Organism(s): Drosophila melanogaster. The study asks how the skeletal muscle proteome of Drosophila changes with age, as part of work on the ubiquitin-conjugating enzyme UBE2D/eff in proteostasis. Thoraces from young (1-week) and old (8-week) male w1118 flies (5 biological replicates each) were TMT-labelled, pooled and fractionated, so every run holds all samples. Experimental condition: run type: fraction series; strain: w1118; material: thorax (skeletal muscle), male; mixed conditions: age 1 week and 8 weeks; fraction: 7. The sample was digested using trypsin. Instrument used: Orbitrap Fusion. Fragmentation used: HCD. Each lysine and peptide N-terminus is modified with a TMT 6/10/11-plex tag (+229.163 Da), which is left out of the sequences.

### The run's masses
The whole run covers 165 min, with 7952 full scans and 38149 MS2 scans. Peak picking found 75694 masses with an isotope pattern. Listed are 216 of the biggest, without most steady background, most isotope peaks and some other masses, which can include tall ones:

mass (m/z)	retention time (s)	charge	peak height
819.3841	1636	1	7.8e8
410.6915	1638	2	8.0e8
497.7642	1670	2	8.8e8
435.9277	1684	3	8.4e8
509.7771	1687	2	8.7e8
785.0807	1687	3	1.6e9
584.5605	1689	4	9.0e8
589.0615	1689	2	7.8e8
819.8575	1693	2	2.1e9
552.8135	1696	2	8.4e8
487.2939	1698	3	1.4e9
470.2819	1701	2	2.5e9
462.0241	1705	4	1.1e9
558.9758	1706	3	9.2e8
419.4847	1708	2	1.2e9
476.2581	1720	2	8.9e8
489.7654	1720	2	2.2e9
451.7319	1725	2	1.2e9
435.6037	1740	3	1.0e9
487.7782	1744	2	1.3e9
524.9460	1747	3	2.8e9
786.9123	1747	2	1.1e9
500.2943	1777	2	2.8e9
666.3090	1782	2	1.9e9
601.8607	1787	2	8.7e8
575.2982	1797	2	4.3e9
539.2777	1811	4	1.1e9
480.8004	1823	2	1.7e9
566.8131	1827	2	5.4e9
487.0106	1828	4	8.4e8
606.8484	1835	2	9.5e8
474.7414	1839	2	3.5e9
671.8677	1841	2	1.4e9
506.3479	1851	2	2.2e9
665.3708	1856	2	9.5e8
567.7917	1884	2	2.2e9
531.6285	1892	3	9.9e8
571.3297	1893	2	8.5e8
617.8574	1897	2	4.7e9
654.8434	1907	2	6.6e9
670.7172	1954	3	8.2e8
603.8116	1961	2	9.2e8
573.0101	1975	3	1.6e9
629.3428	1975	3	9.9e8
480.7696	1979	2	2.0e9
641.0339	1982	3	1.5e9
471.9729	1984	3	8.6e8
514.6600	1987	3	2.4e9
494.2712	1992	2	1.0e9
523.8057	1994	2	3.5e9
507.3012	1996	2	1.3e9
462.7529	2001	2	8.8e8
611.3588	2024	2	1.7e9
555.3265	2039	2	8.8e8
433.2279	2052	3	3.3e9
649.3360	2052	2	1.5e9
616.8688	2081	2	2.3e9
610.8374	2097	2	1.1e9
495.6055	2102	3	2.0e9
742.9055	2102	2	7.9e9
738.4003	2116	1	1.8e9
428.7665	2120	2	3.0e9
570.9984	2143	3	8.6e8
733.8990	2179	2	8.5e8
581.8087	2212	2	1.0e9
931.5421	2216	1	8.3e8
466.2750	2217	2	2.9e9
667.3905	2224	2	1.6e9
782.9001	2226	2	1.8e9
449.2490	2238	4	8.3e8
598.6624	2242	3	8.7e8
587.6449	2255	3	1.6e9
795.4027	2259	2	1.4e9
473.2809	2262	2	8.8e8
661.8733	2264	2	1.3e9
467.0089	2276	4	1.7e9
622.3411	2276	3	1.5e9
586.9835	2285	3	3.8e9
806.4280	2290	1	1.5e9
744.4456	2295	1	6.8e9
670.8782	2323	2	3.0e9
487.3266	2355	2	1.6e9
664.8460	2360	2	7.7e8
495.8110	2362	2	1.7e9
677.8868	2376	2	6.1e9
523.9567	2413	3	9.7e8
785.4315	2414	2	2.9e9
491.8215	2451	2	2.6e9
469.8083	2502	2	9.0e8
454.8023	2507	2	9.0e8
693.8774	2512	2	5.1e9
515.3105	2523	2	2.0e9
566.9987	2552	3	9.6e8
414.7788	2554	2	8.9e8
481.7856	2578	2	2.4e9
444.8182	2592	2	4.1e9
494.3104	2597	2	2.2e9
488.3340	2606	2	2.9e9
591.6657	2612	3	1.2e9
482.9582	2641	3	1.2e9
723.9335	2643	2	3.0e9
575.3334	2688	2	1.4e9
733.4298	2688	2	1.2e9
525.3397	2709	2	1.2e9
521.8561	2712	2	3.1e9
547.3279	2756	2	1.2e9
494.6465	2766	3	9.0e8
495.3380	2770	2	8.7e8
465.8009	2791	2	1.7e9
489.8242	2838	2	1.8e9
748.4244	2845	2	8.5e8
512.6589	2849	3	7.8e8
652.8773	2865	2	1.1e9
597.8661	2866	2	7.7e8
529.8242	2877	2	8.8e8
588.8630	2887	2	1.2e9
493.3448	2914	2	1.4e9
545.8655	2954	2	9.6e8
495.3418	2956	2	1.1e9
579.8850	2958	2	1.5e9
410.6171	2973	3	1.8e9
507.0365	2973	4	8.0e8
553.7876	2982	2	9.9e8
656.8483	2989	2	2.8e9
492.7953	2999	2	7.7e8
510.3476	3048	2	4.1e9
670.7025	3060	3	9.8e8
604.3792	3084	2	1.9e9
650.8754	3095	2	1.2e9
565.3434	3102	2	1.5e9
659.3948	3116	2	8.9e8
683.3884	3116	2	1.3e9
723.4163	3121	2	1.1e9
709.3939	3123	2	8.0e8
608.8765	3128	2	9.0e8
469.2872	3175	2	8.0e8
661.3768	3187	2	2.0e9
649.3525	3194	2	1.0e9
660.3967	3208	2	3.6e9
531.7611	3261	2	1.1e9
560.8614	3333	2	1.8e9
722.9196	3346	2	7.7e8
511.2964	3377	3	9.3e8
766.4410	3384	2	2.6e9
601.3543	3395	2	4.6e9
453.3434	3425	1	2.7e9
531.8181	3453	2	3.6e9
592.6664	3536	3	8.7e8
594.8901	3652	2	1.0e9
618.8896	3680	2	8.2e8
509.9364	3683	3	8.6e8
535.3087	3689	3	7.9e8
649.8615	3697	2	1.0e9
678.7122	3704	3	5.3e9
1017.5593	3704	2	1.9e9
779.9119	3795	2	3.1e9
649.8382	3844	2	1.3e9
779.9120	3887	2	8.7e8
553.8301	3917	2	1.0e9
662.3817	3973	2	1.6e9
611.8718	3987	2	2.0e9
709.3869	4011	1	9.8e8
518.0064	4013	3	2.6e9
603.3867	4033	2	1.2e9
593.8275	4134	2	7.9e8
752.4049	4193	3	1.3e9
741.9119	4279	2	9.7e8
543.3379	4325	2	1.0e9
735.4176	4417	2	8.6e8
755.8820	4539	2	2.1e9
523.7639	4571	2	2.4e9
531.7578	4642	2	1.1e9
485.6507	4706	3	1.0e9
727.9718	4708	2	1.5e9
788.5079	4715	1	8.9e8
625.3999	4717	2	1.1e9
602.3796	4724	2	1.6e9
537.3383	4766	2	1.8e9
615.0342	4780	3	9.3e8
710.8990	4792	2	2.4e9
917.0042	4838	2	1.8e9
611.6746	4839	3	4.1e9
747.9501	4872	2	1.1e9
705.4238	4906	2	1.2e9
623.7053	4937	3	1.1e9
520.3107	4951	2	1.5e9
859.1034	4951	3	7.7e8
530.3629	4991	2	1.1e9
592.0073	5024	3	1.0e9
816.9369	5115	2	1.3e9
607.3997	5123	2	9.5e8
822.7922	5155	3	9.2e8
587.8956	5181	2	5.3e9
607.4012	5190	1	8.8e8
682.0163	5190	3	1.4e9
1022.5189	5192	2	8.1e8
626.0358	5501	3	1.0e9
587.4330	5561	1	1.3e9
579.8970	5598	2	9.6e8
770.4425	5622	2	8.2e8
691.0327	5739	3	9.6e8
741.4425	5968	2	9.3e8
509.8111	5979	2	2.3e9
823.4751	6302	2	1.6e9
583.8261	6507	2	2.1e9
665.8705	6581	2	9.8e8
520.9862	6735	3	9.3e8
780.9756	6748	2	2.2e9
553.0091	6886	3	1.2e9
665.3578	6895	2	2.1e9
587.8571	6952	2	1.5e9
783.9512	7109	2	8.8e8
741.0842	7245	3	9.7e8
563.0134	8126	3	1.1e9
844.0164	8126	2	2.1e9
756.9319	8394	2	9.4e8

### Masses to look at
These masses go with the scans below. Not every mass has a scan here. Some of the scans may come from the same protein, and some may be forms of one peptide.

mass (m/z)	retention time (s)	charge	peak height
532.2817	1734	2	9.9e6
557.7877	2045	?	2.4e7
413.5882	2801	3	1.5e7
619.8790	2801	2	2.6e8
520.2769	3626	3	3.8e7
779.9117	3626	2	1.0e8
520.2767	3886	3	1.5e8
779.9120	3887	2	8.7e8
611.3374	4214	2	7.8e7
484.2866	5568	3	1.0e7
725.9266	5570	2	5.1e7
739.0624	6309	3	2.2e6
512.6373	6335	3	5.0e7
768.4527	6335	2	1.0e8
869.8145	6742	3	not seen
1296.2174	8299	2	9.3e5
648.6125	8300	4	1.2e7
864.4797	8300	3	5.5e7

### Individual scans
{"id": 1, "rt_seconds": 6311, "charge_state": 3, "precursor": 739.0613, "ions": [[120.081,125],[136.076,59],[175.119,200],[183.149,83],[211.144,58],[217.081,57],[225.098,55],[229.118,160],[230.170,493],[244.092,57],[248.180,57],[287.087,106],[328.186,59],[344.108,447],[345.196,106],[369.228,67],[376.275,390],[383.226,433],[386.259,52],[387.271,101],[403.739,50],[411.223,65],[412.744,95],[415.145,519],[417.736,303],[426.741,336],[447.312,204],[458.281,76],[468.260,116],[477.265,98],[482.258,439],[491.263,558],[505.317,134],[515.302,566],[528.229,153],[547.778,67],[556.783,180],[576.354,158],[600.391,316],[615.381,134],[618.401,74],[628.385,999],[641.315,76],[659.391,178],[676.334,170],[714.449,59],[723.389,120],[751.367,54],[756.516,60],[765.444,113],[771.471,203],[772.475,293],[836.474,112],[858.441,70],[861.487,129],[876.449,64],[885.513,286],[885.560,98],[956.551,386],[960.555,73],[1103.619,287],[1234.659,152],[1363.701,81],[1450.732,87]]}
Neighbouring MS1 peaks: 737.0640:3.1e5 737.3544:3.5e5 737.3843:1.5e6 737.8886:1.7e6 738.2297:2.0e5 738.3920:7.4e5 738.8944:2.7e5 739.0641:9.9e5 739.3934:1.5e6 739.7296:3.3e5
Possible identities:
  DLGIHSEMFANGVVELVR | almost certain
Ion assignments:
b4 628.385
b3 515.302
b7(2+) 491.263
cleaved tag 230.170
b7-H2O(2+) 482.258
b5(2+) 383.226
y9 956.551
b6(2+) 426.741
a4 600.391
b6-H2O(2+) 417.736
y10 1103.619
y8 885.513
y7 771.471
y1 175.119
b8(2+) 556.783
int. VE 229.118
y11 1234.659
y5 615.381
imm F 120.081
b5 765.444
b1 345.196
y3 387.271
y13 1450.732
y12 1363.701
b2 458.281
b8-H2O(2+) 547.778
int. VVE 328.186
y6 714.449
int. SE 217.081
int. HS 225.098
b12(2+) 751.367

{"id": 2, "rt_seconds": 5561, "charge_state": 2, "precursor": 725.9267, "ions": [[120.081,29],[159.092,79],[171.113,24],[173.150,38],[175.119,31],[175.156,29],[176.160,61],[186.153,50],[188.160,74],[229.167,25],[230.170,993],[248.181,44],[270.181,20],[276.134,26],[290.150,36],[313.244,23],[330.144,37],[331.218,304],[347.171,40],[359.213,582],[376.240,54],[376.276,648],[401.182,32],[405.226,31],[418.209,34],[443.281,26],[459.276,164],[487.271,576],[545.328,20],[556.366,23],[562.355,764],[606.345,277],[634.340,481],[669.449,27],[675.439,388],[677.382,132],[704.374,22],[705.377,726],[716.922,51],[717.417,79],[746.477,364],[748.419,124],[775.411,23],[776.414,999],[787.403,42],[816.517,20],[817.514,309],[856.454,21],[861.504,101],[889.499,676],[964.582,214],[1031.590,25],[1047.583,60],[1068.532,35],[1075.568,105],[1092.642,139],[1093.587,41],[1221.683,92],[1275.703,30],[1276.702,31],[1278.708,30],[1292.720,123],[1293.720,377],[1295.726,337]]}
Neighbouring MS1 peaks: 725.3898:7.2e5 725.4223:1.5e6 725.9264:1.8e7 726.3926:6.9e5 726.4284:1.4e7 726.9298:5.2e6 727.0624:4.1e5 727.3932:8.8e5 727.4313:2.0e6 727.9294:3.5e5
Possible identities:
  EQFAALWK | almost certain
Ion assignments:
b5 776.414
cleaved tag 230.170
y2 562.355
b4 705.377
b6 889.499
y1 376.276
b1 359.213
b2 487.271
b3 634.340
y3 675.439
y4 746.477
y5 817.514
a1 331.218
a3 606.345
y6 964.582
a2 459.276
y7 1092.642
a4 677.382
a5 748.419
b7 1075.568
a6 861.504
imm W 159.092
parent-NH3(2+) 717.417
a7 1047.583
parent-H2O(2+) 716.922
int. QFA 347.171
int. FAA 290.150
int. QFAA 418.209
imm F 120.081
int. QF 276.134
y2-NH3 545.328

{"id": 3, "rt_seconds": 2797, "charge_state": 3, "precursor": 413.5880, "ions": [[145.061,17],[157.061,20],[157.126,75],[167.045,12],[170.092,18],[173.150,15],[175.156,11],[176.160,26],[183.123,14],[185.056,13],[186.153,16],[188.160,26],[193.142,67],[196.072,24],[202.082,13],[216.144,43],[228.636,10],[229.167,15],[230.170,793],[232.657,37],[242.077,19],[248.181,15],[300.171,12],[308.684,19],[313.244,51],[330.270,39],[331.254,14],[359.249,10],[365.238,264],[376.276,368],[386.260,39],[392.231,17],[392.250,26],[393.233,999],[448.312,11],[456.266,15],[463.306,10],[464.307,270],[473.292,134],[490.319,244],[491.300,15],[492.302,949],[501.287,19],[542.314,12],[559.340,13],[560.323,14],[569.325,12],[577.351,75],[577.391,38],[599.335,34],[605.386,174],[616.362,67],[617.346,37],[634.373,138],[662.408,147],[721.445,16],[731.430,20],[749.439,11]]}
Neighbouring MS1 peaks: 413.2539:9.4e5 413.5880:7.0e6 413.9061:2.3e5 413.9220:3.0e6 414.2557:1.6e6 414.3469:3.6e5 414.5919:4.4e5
Possible identities:
  YVLGSNK | almost certain
Ion assignments:
b1 393.233
b2 492.302
cleaved tag 230.170
y1 376.276
a2 464.307
a1 365.238
y2 490.319
b3 605.386
b4 662.408
y4 634.373
y2-NH3 473.292
y3 577.351
y4-H2O 616.362
a3 577.391
y4-NH3 617.346
b5-H2O 731.430
y4-H2O(2+) 308.684
int. GS 145.061
a5 721.445
y3-NH3 560.323
int. SN 202.082
y3-H2O 559.340
b5 749.439
y1-NH3 359.249

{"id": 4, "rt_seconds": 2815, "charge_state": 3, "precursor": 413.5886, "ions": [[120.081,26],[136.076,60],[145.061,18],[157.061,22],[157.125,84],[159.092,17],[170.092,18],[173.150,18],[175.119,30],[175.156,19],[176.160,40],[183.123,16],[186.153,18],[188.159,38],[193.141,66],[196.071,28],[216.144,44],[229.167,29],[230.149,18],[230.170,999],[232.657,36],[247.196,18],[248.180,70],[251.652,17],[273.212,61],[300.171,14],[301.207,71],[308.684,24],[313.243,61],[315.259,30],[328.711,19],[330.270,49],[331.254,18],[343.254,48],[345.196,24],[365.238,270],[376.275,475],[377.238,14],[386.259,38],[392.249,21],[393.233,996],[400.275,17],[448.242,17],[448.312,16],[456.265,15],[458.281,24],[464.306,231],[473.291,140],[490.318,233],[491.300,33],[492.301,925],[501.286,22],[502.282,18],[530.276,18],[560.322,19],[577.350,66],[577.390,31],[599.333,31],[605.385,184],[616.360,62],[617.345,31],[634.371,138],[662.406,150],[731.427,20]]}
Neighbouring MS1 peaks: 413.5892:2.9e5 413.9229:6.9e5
The same precursor as scan 3 and at about the same time. The peaks in common include that scan's b1, b2, b3, b4, y1, y2, y3 and y4.
Possible identities:
  YVLGSNK | almost certain
Ion assignments:
cleaved tag 230.170
b1 393.233
b2 492.301
y1 376.275
a1 365.238
y2 490.318
a2 464.306
b3 605.385
b4 662.406
y2-NH3 473.291
y4 634.371
y3 577.350
y4-H2O 616.360
imm Y 136.076
a3 577.390
y4-NH3 617.345
y4-H2O(2+) 308.684
b5-H2O 731.427
y3-NH3 560.322
int. GS 145.061

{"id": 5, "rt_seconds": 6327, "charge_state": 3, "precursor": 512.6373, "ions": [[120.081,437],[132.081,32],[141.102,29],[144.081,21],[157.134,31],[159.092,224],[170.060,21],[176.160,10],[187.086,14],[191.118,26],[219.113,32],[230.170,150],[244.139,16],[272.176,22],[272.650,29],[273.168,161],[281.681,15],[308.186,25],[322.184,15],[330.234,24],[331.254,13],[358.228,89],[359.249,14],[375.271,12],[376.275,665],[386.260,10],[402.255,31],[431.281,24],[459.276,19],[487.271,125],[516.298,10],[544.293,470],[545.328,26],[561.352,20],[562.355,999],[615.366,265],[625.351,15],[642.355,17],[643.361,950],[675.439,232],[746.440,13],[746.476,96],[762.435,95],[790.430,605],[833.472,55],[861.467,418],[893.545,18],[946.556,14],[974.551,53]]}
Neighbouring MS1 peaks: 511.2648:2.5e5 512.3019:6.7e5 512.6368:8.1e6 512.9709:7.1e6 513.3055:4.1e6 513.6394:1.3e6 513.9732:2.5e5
Possible identities:
  QEGVFALWK | almost certain
Ion assignments:
y2 562.355
b4 643.361
y1 376.275
b5 790.430
b3 544.293
imm F 120.081
b6 861.467
a4 615.366
y3 675.439
imm W 159.092
y2-NH3(2+) 273.168
cleaved tag 230.170
b2 487.271
y4 746.476
a5 762.435
b1 358.228
a6 833.472
b7 974.551
int. FA 219.113
int. FA-CO 191.118
y2-NH3 545.328
a1 330.234
a2 459.276
y5 893.545
b4-H2O 625.351
y2(2+) 281.681
a7 946.556
y1-NH3 359.249
a3 516.298

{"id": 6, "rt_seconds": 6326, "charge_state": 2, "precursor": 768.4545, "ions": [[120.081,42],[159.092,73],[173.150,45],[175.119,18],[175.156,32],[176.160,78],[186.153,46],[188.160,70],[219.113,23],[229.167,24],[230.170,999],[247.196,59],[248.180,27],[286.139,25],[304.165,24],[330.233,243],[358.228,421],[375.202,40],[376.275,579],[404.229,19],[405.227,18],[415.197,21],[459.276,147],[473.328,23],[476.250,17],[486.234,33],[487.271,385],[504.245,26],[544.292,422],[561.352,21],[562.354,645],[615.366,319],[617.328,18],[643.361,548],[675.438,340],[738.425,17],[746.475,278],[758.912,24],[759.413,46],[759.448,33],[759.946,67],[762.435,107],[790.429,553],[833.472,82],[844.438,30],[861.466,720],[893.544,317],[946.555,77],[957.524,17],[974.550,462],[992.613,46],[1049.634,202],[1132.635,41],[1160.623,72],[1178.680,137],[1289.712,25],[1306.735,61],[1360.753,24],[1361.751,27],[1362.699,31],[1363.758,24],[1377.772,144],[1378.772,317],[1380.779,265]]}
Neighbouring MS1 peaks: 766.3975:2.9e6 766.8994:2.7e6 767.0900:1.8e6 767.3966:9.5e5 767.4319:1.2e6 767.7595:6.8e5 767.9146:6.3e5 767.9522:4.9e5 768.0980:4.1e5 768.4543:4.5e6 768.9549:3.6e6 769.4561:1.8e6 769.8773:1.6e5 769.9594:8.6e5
Same neutral mass as scan 5, in a different charge state and at about the same time. The peaks in common include that scan's b5, b6, b7, y1, y2, y3, y4 and y5.
Possible identities:
  QEGVFALWK | almost certain
Ion assignments:
cleaved tag 230.170
b6 861.466
y2 562.354
y1 376.275
b5 790.429
b4 643.361
b7 974.550
b3 544.292
b1 358.228
b2 487.271
y3 675.438
a4 615.366
y5 893.544
y4 746.475
a1 330.233
y7 1049.634
a2 459.276
y8 1178.680
a5 762.435
a6 833.472
a7 946.555
imm W 159.092
b8 1160.623
parent-NH3(2+) 759.946
y6 992.613
imm F 120.081
a8 1132.635
int. GVFA 375.202
parent-H2O(2+) 759.448
b6-NH3 844.438
int. EGV 286.139
int. GVF 304.165
int. FA 219.113
b7-NH3 957.524

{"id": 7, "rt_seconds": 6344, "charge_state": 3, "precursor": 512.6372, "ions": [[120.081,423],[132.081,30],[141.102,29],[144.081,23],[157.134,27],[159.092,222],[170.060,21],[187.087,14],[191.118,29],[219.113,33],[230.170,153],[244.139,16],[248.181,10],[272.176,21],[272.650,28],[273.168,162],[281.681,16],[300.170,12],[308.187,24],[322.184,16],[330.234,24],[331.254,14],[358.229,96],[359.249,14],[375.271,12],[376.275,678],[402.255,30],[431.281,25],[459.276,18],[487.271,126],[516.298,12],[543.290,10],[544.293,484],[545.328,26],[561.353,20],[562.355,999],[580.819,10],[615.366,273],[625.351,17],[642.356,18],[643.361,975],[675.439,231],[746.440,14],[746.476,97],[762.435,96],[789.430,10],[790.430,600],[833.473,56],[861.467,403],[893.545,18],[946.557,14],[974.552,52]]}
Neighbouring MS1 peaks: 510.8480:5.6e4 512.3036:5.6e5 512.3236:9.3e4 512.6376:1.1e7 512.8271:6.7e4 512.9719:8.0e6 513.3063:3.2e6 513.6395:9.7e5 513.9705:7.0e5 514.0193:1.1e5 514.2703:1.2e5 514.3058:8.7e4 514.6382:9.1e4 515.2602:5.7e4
The same precursor as scan 5 and at about the same time. Recurring here: scan 5's b6, b7, y1, y2, y2(2+), y3, y4 and y5.
Possible identities:
  QEGVFALWK | almost certain
Ion assignments:
y2 562.355
b4 643.361
y1 376.275
b5 790.430
b3 544.293
imm F 120.081
b6 861.467
a4 615.366
y3 675.439
imm W 159.092
y2-NH3(2+) 273.168
cleaved tag 230.170
b2 487.271
y4 746.476
a5 762.435
b1 358.229
a6 833.473
b7 974.552
int. FA 219.113
int. FA-CO 191.118
y2-NH3 545.328
a1 330.234
int. LW-CO 272.176
a2 459.276
y5 893.545
b4-H2O 625.351
y2(2+) 281.681
y1-NH3 359.249
a7 946.557
a3 516.298
int. LW 300.170

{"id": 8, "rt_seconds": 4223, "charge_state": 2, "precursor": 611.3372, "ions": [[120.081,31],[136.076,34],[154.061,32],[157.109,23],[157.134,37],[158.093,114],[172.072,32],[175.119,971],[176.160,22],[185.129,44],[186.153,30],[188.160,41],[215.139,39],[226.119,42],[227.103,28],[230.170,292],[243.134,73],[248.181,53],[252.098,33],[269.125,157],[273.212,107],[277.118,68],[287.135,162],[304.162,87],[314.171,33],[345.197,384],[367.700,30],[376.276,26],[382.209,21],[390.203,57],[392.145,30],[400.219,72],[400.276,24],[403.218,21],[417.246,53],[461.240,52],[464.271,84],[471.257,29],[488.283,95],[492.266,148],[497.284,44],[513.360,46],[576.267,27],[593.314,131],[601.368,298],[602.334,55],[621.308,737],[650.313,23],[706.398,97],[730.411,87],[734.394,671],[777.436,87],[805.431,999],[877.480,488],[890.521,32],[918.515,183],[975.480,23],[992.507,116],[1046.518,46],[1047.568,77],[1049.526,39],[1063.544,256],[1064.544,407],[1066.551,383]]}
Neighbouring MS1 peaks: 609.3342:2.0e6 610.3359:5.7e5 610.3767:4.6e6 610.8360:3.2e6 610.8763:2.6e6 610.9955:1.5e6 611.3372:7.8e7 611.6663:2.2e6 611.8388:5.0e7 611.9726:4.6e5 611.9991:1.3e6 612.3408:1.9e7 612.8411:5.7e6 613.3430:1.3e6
Possible identities:
  DFELAIER | almost certain
Ion assignments:
b5 805.431
y1 175.119
b3 621.308
b4 734.394
y7 877.480
b1 345.197
y5 601.368
cleaved tag 230.170
b6 918.515
y2-NH3 287.135
b2 492.266
a3 593.314
y1-NH3 158.093
a4 706.398
y4 488.283
y2 304.162
a5 777.436
y6 730.411
a2 464.271
int. EL 243.134
y3-NH3 400.219
int. FE 277.118
int. FEL 390.203
parent-H2O(2+) 602.334
y3 417.246
int. FELA 461.240
int. LA 185.129
int. EL-CO 215.139
int. LA-CO 157.134
int. ELA 314.171
a6 890.521
imm F 120.081
y4-NH3 471.257
y1-H2O 157.109

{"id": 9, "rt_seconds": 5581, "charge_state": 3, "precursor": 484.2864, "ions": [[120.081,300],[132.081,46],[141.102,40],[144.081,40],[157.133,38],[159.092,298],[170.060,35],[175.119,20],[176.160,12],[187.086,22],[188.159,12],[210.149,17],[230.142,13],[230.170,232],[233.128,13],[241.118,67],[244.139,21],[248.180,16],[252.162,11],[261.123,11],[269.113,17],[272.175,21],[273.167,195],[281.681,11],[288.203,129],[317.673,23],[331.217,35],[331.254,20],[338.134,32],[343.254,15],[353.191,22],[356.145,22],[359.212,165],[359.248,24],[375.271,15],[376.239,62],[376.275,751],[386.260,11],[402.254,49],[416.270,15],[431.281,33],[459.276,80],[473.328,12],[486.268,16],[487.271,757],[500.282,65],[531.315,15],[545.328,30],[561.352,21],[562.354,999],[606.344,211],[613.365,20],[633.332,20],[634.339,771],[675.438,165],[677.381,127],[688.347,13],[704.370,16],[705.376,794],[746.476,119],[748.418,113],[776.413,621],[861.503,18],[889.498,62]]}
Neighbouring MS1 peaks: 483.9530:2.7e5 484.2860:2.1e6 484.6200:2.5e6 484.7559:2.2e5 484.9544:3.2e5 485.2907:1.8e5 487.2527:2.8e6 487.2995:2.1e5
The same neutral mass as scan 2, at another charge and at about the same time. The peaks in common include scan 2's b3, b4, b5, b6, y1, y2, y3 and y4.
Possible identities:
  EQFAALWK | almost certain
Ion assignments:
y2 562.354
b4 705.376
b3 634.339
b2 487.271
y1 376.275
b5 776.413
imm F 120.081
imm W 159.092
cleaved tag 230.170
a3 606.344
y2-NH3(2+) 273.167
b1 359.212
y3 675.438
a4 677.381
y4 746.476
a5 748.418
a2 459.276
b6 889.498
a1 331.217
y2-NH3 545.328
y1-NH3 359.248
a6 861.503
b4-NH3 688.347
y2(2+) 281.681

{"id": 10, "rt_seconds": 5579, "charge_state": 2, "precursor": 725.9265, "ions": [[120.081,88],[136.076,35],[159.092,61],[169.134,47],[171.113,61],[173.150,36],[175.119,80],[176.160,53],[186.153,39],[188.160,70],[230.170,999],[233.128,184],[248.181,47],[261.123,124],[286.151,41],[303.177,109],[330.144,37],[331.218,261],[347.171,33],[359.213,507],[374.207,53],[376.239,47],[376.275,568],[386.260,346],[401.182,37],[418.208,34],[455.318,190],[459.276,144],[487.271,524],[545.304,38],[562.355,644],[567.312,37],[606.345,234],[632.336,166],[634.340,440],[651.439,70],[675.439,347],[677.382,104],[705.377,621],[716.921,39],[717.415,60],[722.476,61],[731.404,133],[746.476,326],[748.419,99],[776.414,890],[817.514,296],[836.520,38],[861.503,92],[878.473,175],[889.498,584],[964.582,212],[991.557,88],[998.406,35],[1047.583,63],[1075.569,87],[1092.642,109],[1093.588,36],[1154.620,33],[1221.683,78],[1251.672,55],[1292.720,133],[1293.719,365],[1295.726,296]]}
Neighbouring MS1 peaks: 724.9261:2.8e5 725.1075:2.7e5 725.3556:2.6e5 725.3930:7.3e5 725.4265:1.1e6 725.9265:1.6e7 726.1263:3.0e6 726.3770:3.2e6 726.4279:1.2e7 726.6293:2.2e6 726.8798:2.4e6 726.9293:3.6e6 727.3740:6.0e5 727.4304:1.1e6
Same precursor as scan 2 and at about the same time. Recurring here: that scan's b7, y1, y2, y3, y4, y5, y6 and y7.
Possible identities:
  EQFAALWK | almost certain
Ion assignments:
cleaved tag 230.170
b5 776.414
y2 562.355
b4 705.377
b6 889.498
y1 376.275
b2 487.271
b1 359.213
b3 634.340
y3 675.439
y4 746.476
y5 817.514
a1 331.218
a3 606.345
y6 964.582
a2 459.276
y7 1092.642
a4 677.382
a5 748.419
a6 861.503
imm F 120.081
b7 1075.569
a7 1047.583
imm W 159.092
parent-NH3(2+) 717.415
parent-H2O(2+) 716.921
int. QFAA 418.208
int. QFA 347.171

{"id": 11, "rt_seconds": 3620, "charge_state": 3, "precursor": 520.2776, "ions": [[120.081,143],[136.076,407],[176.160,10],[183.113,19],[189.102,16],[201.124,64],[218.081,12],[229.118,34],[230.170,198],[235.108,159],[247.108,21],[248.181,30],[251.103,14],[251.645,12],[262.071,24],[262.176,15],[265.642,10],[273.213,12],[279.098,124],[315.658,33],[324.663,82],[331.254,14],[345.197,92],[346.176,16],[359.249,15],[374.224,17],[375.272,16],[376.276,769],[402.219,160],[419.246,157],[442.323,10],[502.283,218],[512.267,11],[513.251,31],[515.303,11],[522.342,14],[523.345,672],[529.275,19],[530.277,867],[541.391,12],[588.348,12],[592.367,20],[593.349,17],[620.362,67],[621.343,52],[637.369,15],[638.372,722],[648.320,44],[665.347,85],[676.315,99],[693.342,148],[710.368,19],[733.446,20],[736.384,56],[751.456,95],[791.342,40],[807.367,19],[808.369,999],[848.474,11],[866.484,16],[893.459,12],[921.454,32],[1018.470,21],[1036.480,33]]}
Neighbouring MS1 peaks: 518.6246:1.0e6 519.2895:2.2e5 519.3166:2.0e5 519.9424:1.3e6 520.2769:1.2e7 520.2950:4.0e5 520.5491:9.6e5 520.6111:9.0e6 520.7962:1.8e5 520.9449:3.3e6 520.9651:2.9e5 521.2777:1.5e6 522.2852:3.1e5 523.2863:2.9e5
Possible identities:
  DGQYDLDFK | almost certain
Ion assignments:
b5 808.369
b3 530.277
y1 376.276
y3 638.372
y2 523.345
imm Y 136.076
a3 502.283
cleaved tag 230.170
b2 402.219
b4 693.342
imm F 120.081
int. YD 279.098
b4-NH3 676.315
y4 751.456
b1 345.197
a4 665.347
y3-H2O 620.362
int. DL-CO 201.124
y3-NH3 621.343
b5-NH3 791.342
int. DL 229.118
b7 1036.480
b6 921.454
b3-NH3 513.251
b7-H2O 1018.470
y4-H2O 733.446
a2 374.224
y5 866.484
y1-NH3 359.249
y2(2+) 262.176
int. YD-CO 251.103
a6 893.459
b3-H2O 512.267
y5-H2O 848.474

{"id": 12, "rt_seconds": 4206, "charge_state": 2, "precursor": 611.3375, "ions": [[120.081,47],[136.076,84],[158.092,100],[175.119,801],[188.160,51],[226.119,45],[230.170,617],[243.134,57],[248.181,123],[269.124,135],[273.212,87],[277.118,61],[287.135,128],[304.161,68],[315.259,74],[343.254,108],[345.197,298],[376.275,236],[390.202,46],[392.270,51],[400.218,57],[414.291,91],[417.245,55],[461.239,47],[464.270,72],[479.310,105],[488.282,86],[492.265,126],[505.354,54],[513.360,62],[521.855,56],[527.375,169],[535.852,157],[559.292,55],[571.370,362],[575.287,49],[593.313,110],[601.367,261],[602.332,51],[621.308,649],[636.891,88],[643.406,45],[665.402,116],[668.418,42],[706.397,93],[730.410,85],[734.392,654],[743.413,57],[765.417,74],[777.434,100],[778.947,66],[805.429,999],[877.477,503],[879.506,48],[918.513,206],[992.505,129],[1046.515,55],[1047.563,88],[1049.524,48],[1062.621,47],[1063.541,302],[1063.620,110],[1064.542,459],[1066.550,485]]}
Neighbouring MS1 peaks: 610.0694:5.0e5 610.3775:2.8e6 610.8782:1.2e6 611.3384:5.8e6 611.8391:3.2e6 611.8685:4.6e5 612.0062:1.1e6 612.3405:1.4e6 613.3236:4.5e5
Same precursor as scan 8 and at about the same time. Recurring here: scan 8's b6, y1, y2, y3, y4, y5, y6 and y7.
Possible identities:
  DFELAIER | almost certain
Ion assignments:
b5 805.429
y1 175.119
b4 734.392
b3 621.308
cleaved tag 230.170
y7 877.477
b1 345.197
y5 601.367
b6 918.513
y2-NH3 287.135
b2 492.265
a3 593.313
a5 777.434
y1-NH3 158.092
a4 706.397
b7 1047.563
y4 488.282
y6 730.410
a2 464.270
y2 304.161
int. FE 277.118
int. EL 243.134
y3-NH3 400.218
y3 417.245
parent-H2O(2+) 602.332
int. FELA 461.239
imm F 120.081
int. FEL 390.202

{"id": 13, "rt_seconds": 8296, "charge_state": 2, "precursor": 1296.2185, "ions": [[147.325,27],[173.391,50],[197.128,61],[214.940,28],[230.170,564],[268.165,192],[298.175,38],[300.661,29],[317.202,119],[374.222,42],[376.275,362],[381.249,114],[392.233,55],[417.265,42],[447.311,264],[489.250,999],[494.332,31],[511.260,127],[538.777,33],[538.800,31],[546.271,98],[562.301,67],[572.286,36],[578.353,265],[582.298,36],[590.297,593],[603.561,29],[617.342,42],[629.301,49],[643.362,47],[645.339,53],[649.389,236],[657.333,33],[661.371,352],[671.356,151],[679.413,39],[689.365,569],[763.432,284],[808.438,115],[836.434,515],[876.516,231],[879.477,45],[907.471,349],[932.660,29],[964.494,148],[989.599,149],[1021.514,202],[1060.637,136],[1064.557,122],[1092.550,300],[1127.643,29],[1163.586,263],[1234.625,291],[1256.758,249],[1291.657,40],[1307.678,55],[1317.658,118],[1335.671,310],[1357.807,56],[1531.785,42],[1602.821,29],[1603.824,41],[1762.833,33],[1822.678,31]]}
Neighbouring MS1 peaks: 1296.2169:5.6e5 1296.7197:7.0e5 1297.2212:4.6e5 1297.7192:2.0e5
Possible identities:
  SGDTVFAGGAAATPVALLNAMAK | almost certain
Ion assignments:
b3 489.250
b4 590.297
b5 689.365
cleaved tag 230.170
b6 836.434
y1 376.275
a5 661.371
b7 907.471
b13 1335.671
b10 1092.550
b12 1234.625
y5 763.432
y3 578.353
y2 447.311
b11 1163.586
y10 1256.758
y4 649.389
y6 876.516
b9 1021.514
int. PVA 268.165
b5-H2O 671.356
y7 989.599
b8 964.494
y8 1060.637
a10 1064.557
b1 317.202
b13-H2O 1317.658
a6 808.438
int. PVAL 381.249
a4 562.301
int. PV 197.128
y11 1357.807
a13 1307.678
a7 879.477
b2 374.222
b15 1531.785
b16 iso1 1603.824
int. TPV 298.175
b4-H2O 572.286
int. PVALL 494.332
b16 1602.821

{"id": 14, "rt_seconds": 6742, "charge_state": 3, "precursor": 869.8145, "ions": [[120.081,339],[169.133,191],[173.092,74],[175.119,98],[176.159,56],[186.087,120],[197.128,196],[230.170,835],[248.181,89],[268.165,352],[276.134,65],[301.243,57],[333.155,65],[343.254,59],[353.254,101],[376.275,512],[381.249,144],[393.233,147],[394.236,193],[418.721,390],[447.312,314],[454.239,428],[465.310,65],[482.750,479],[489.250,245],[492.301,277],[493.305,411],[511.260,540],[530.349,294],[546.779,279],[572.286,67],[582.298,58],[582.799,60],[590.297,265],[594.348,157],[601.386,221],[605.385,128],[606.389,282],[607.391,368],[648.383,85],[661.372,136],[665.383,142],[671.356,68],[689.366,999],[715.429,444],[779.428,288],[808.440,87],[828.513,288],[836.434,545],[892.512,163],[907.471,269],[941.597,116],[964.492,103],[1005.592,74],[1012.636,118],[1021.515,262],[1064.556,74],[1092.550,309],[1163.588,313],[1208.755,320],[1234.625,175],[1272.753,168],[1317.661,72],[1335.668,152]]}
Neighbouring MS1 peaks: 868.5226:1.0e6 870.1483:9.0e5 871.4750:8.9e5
Relative to scan 13, this peptide measures about 16.00 Da heavier. Recurring here: scan 13's b8, b9, b10, b11, b12, b13, y1 and y2. Shifted by that mass: that scan's y3 to 594.348, y4 to 665.383, y5 to 779.428, y6 to 892.512, y7 to 1005.592.
Possible identities:
  SGDTVFAGGAAATPVALLNAM[Oxidation]AK | almost certain
Ion assignments:
b5 689.366
cleaved tag 230.170
b6 836.434
y1 376.275
y5-CH4SO 715.429
int. PVA 268.165
imm F 120.081
y10-CH4SO 1208.755
y2 447.312
b11 1163.588
b10 1092.550
y3-CH4SO 530.349
y5 779.428
y6-CH4SO 828.513
b7 907.471
b4 590.297
b9 1021.515
b3 489.250
y4-CH4SO 601.386
int. PV 197.128
int. PV-CO 169.133
b12 1234.625
y10 1272.753
y6 892.512
y3 594.348
b13 1335.668
int. PVAL 381.249
y4 665.383
a5 661.372
int. NA 186.087
y8-CH4SO 1012.636
y7-CH4SO 941.597
b8 964.492
a6 808.440
int. AT 173.092
y7 1005.592
a10 1064.556
b13-H2O 1317.661
b5-H2O 671.356
b4-H2O 572.286
int. FAG 276.134
int. FAGG 333.155

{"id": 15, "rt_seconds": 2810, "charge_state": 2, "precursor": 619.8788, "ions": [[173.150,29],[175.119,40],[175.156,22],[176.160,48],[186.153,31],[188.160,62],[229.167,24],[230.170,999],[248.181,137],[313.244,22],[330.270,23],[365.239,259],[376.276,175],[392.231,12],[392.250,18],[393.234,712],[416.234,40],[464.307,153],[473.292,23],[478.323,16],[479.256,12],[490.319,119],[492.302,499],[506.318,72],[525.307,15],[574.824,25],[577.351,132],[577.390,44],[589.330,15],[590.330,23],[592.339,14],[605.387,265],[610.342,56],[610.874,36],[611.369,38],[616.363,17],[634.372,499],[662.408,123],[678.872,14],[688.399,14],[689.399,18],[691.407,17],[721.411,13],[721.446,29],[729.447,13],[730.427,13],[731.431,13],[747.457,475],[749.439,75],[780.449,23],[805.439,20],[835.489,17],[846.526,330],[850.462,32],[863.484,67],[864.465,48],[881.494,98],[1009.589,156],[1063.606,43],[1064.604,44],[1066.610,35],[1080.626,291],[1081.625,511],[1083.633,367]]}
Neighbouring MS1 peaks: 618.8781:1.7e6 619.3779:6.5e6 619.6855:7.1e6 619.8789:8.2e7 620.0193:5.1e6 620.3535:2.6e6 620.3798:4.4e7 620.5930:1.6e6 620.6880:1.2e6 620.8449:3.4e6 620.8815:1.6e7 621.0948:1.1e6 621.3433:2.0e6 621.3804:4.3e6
The same neutral mass as scan 3, in a different charge state and at about the same time. Shared peaks include that scan's b2, b3, b4, b5, y1, y2, y3 and y4.
Possible identities:
  YVLGSNK | almost certain
Ion assignments:
cleaved tag 230.170
b1 393.234
b2 492.302
y4 634.372
y5 747.457
y6 846.526
b3 605.387
a1 365.239
y1 376.276
a2 464.307
y3 577.351
b4 662.408
y2 490.319
b5 749.439
b6 863.484
a3 577.390
parent-NH3(2+) 611.369
parent-H2O(2+) 610.874
a5 721.446
y2-NH3 473.292
a6 835.489
y4-H2O 616.363
b5-H2O 731.431
y5-NH3 730.427
y5-H2O 729.447

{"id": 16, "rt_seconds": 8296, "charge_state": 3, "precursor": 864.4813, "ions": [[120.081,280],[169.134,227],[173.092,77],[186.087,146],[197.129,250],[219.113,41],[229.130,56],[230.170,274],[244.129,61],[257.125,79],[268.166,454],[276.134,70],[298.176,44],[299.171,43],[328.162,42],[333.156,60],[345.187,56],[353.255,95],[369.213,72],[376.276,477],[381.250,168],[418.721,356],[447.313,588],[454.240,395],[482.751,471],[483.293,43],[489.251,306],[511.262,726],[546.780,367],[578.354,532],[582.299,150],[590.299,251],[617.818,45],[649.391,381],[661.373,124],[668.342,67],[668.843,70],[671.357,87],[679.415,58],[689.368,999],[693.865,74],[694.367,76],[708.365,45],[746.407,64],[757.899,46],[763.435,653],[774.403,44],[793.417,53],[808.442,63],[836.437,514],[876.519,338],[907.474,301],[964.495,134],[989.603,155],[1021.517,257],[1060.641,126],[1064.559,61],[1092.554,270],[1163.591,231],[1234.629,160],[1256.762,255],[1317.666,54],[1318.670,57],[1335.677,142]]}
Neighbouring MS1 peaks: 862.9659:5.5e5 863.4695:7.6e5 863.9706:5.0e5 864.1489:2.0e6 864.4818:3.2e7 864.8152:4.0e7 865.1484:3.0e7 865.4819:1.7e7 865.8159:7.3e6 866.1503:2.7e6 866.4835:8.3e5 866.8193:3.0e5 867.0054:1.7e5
The same neutral mass as scan 13, in a different charge state and at about the same time. The peaks in common include that scan's y2, y3, y4, y5, y6, y7, y8 and y10.
Possible identities:
  SGDTVFAGGAAATPVALLNAMAK | almost certain
Ion assignments:
b5 689.368
y5 763.435
y2 447.313
y3 578.354
b6 836.437
y1 376.276
int. PVA 268.166
y4 649.391
y6 876.519
b3 489.251
b7 907.474
imm F 120.081
cleaved tag 230.170
b10 1092.554
b9 1021.517
y10 1256.762
b4 590.299
int. PV 197.129
b11 1163.591
int. PV-CO 169.134
int. PVAL 381.250
b12 1234.629
y7 989.603
int. NA 186.087
b13 1335.677
b8 964.495
y8 1060.641
a5 661.373
b5-H2O 671.357
int. AGGA 257.125
int. AT 173.092
int. ATPV 369.213
int. FAG 276.134
y5-NH3 746.407
a6 808.442
a10 1064.559
int. AAT 244.129
int. FAGG 333.156
y11(2+) 679.415
b13-H2O iso1 1318.670
b13-H2O 1317.666
int. TPV 298.176
int. LNA 299.171
int. FA 219.113

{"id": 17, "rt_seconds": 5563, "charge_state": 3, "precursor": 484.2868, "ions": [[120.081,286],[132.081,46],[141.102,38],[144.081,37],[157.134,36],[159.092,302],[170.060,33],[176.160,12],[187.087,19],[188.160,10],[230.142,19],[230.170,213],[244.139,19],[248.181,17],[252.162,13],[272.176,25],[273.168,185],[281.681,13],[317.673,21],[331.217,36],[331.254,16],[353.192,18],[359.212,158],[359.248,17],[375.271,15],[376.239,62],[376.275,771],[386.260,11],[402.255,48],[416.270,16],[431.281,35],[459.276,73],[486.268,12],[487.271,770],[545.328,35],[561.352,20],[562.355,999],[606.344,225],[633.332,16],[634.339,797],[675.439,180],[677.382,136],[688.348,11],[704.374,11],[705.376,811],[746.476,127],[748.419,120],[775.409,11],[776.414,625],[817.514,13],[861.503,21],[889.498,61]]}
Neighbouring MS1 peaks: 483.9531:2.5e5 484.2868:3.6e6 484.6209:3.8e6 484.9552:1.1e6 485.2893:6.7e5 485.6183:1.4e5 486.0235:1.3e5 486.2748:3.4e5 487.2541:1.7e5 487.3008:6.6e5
Same neutral mass as scan 10, in a different charge state and at about the same time. The peaks in common include that scan's b4, b5, b6, y1, y2, y3, y4 and y5.
Possible identities:
  EQFAALWK | almost certain
Ion assignments:
y2 562.355
b4 705.376
b3 634.339
y1 376.275
b2 487.271
b5 776.414
imm W 159.092
imm F 120.081
a3 606.344
cleaved tag 230.170
y2-NH3(2+) 273.168
y3 675.439
b1 359.212
a4 677.382
y4 746.476
a5 748.419
a2 459.276
b6 889.498
a1 331.217
y2-NH3 545.328
a6 861.503
y1-NH3 359.248
y2(2+) 281.681
y5 817.514
b4-NH3 688.348

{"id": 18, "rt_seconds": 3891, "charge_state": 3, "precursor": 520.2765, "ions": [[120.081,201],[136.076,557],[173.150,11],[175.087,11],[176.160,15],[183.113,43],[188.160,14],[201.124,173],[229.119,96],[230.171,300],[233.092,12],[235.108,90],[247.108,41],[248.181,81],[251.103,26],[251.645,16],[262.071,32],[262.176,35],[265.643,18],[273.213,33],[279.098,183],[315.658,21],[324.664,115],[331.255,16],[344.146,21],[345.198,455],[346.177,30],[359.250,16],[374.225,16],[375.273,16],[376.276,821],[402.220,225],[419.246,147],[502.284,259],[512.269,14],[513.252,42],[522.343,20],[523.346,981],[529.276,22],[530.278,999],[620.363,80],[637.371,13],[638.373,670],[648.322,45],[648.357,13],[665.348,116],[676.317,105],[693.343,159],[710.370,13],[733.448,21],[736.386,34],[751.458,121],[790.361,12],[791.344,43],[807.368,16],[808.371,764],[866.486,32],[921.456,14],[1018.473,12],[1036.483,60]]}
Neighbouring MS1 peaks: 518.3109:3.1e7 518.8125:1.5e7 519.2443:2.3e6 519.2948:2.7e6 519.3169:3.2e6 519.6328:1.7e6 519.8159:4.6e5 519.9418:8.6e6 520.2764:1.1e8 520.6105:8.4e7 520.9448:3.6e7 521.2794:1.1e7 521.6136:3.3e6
The same precursor as scan 11, but 5 min later. Recurring here: that scan's b6, b7, y1, y2, y2(2+), y3, y4 and y5.
Possible identities:
  DGQYDLDFK | almost certain
Ion assignments:
b3 530.278
y2 523.346
y1 376.276
b5 808.371
y3 638.373
imm Y 136.076
b1 345.198
cleaved tag 230.171
a3 502.284
b2 402.220
imm F 120.081
int. YD 279.098
int. DL-CO 201.124
b4 693.343
y4 751.458
a4 665.348
b4-NH3 676.317
int. DL 229.119
y3-H2O 620.363
b7 1036.483
b5-NH3 791.344
b3-NH3 513.252
y2(2+) 262.176
y5 866.486
int. YD-CO 251.103
int. DLD 344.146
y4-H2O 733.448
y1-NH3 359.250
a2 374.225
b6 921.456
b3-H2O 512.269
b5-H2O 790.361
b7-H2O 1018.473

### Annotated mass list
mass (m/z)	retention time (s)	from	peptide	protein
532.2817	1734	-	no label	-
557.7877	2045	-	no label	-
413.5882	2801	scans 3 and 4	YVLGSNK	Mitochondrial 2-oxoglutarate/malate carrier protein (Q9VAJ9)
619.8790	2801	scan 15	YVLGSNK	Mitochondrial 2-oxoglutarate/malate carrier protein (Q9VAJ9)
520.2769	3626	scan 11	DGQYDLDFK	Eno
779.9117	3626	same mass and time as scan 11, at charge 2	DGQYDLDFK	Eno
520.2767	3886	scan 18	DGQYDLDFK	Eno
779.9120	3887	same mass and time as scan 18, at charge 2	DGQYDLDFK	Eno
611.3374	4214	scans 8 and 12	DFELAIER	Scp2
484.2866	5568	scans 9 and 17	EQFAALWK	Scp2
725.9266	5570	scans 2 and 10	EQFAALWK	Scp2
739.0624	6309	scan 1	DLGIHSEMFANGVVELVR	GM14349p (Q9VAC1)
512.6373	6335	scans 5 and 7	QEGVFALWK	Mitochondrial 2-oxoglutarate/malate carrier protein (Q9VAJ9)
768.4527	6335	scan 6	QEGVFALWK	Mitochondrial 2-oxoglutarate/malate carrier protein (Q9VAJ9)
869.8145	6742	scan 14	SGDTVFAGGAAATPVALLNAM[Oxidation]AK	GM14349p (Q9VAC1)
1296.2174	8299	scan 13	SGDTVFAGGAAATPVALLNAMAK	GM14349p (Q9VAC1)
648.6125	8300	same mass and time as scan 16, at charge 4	SGDTVFAGGAAATPVALLNAMAK	GM14349p (Q9VAC1)
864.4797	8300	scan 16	SGDTVFAGGAAATPVALLNAMAK	GM14349p (Q9VAC1)

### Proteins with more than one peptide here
- Scans 1, 13, 14 and 16: 2 peptides of GM14349p (anon-WO0153538.36, Q9VAC1). These scans cover residues 60-82 and 272-289 of its 477 residues.
- Scans 2, 8, 9, 10, 12 and 17: 2 peptides of Calcium-binding protein (Scp2, O16158). These scans cover residues 31-38 and 156-163 of its 184 residues.
- Scans 3, 4, 5, 6, 7 and 15: 2 peptides of Mitochondrial 2-oxoglutarate/malate carrier protein (Dmel\CG1907, Q9VAJ9). These scans cover residues 269-277 and 307-313 of its 317 residues.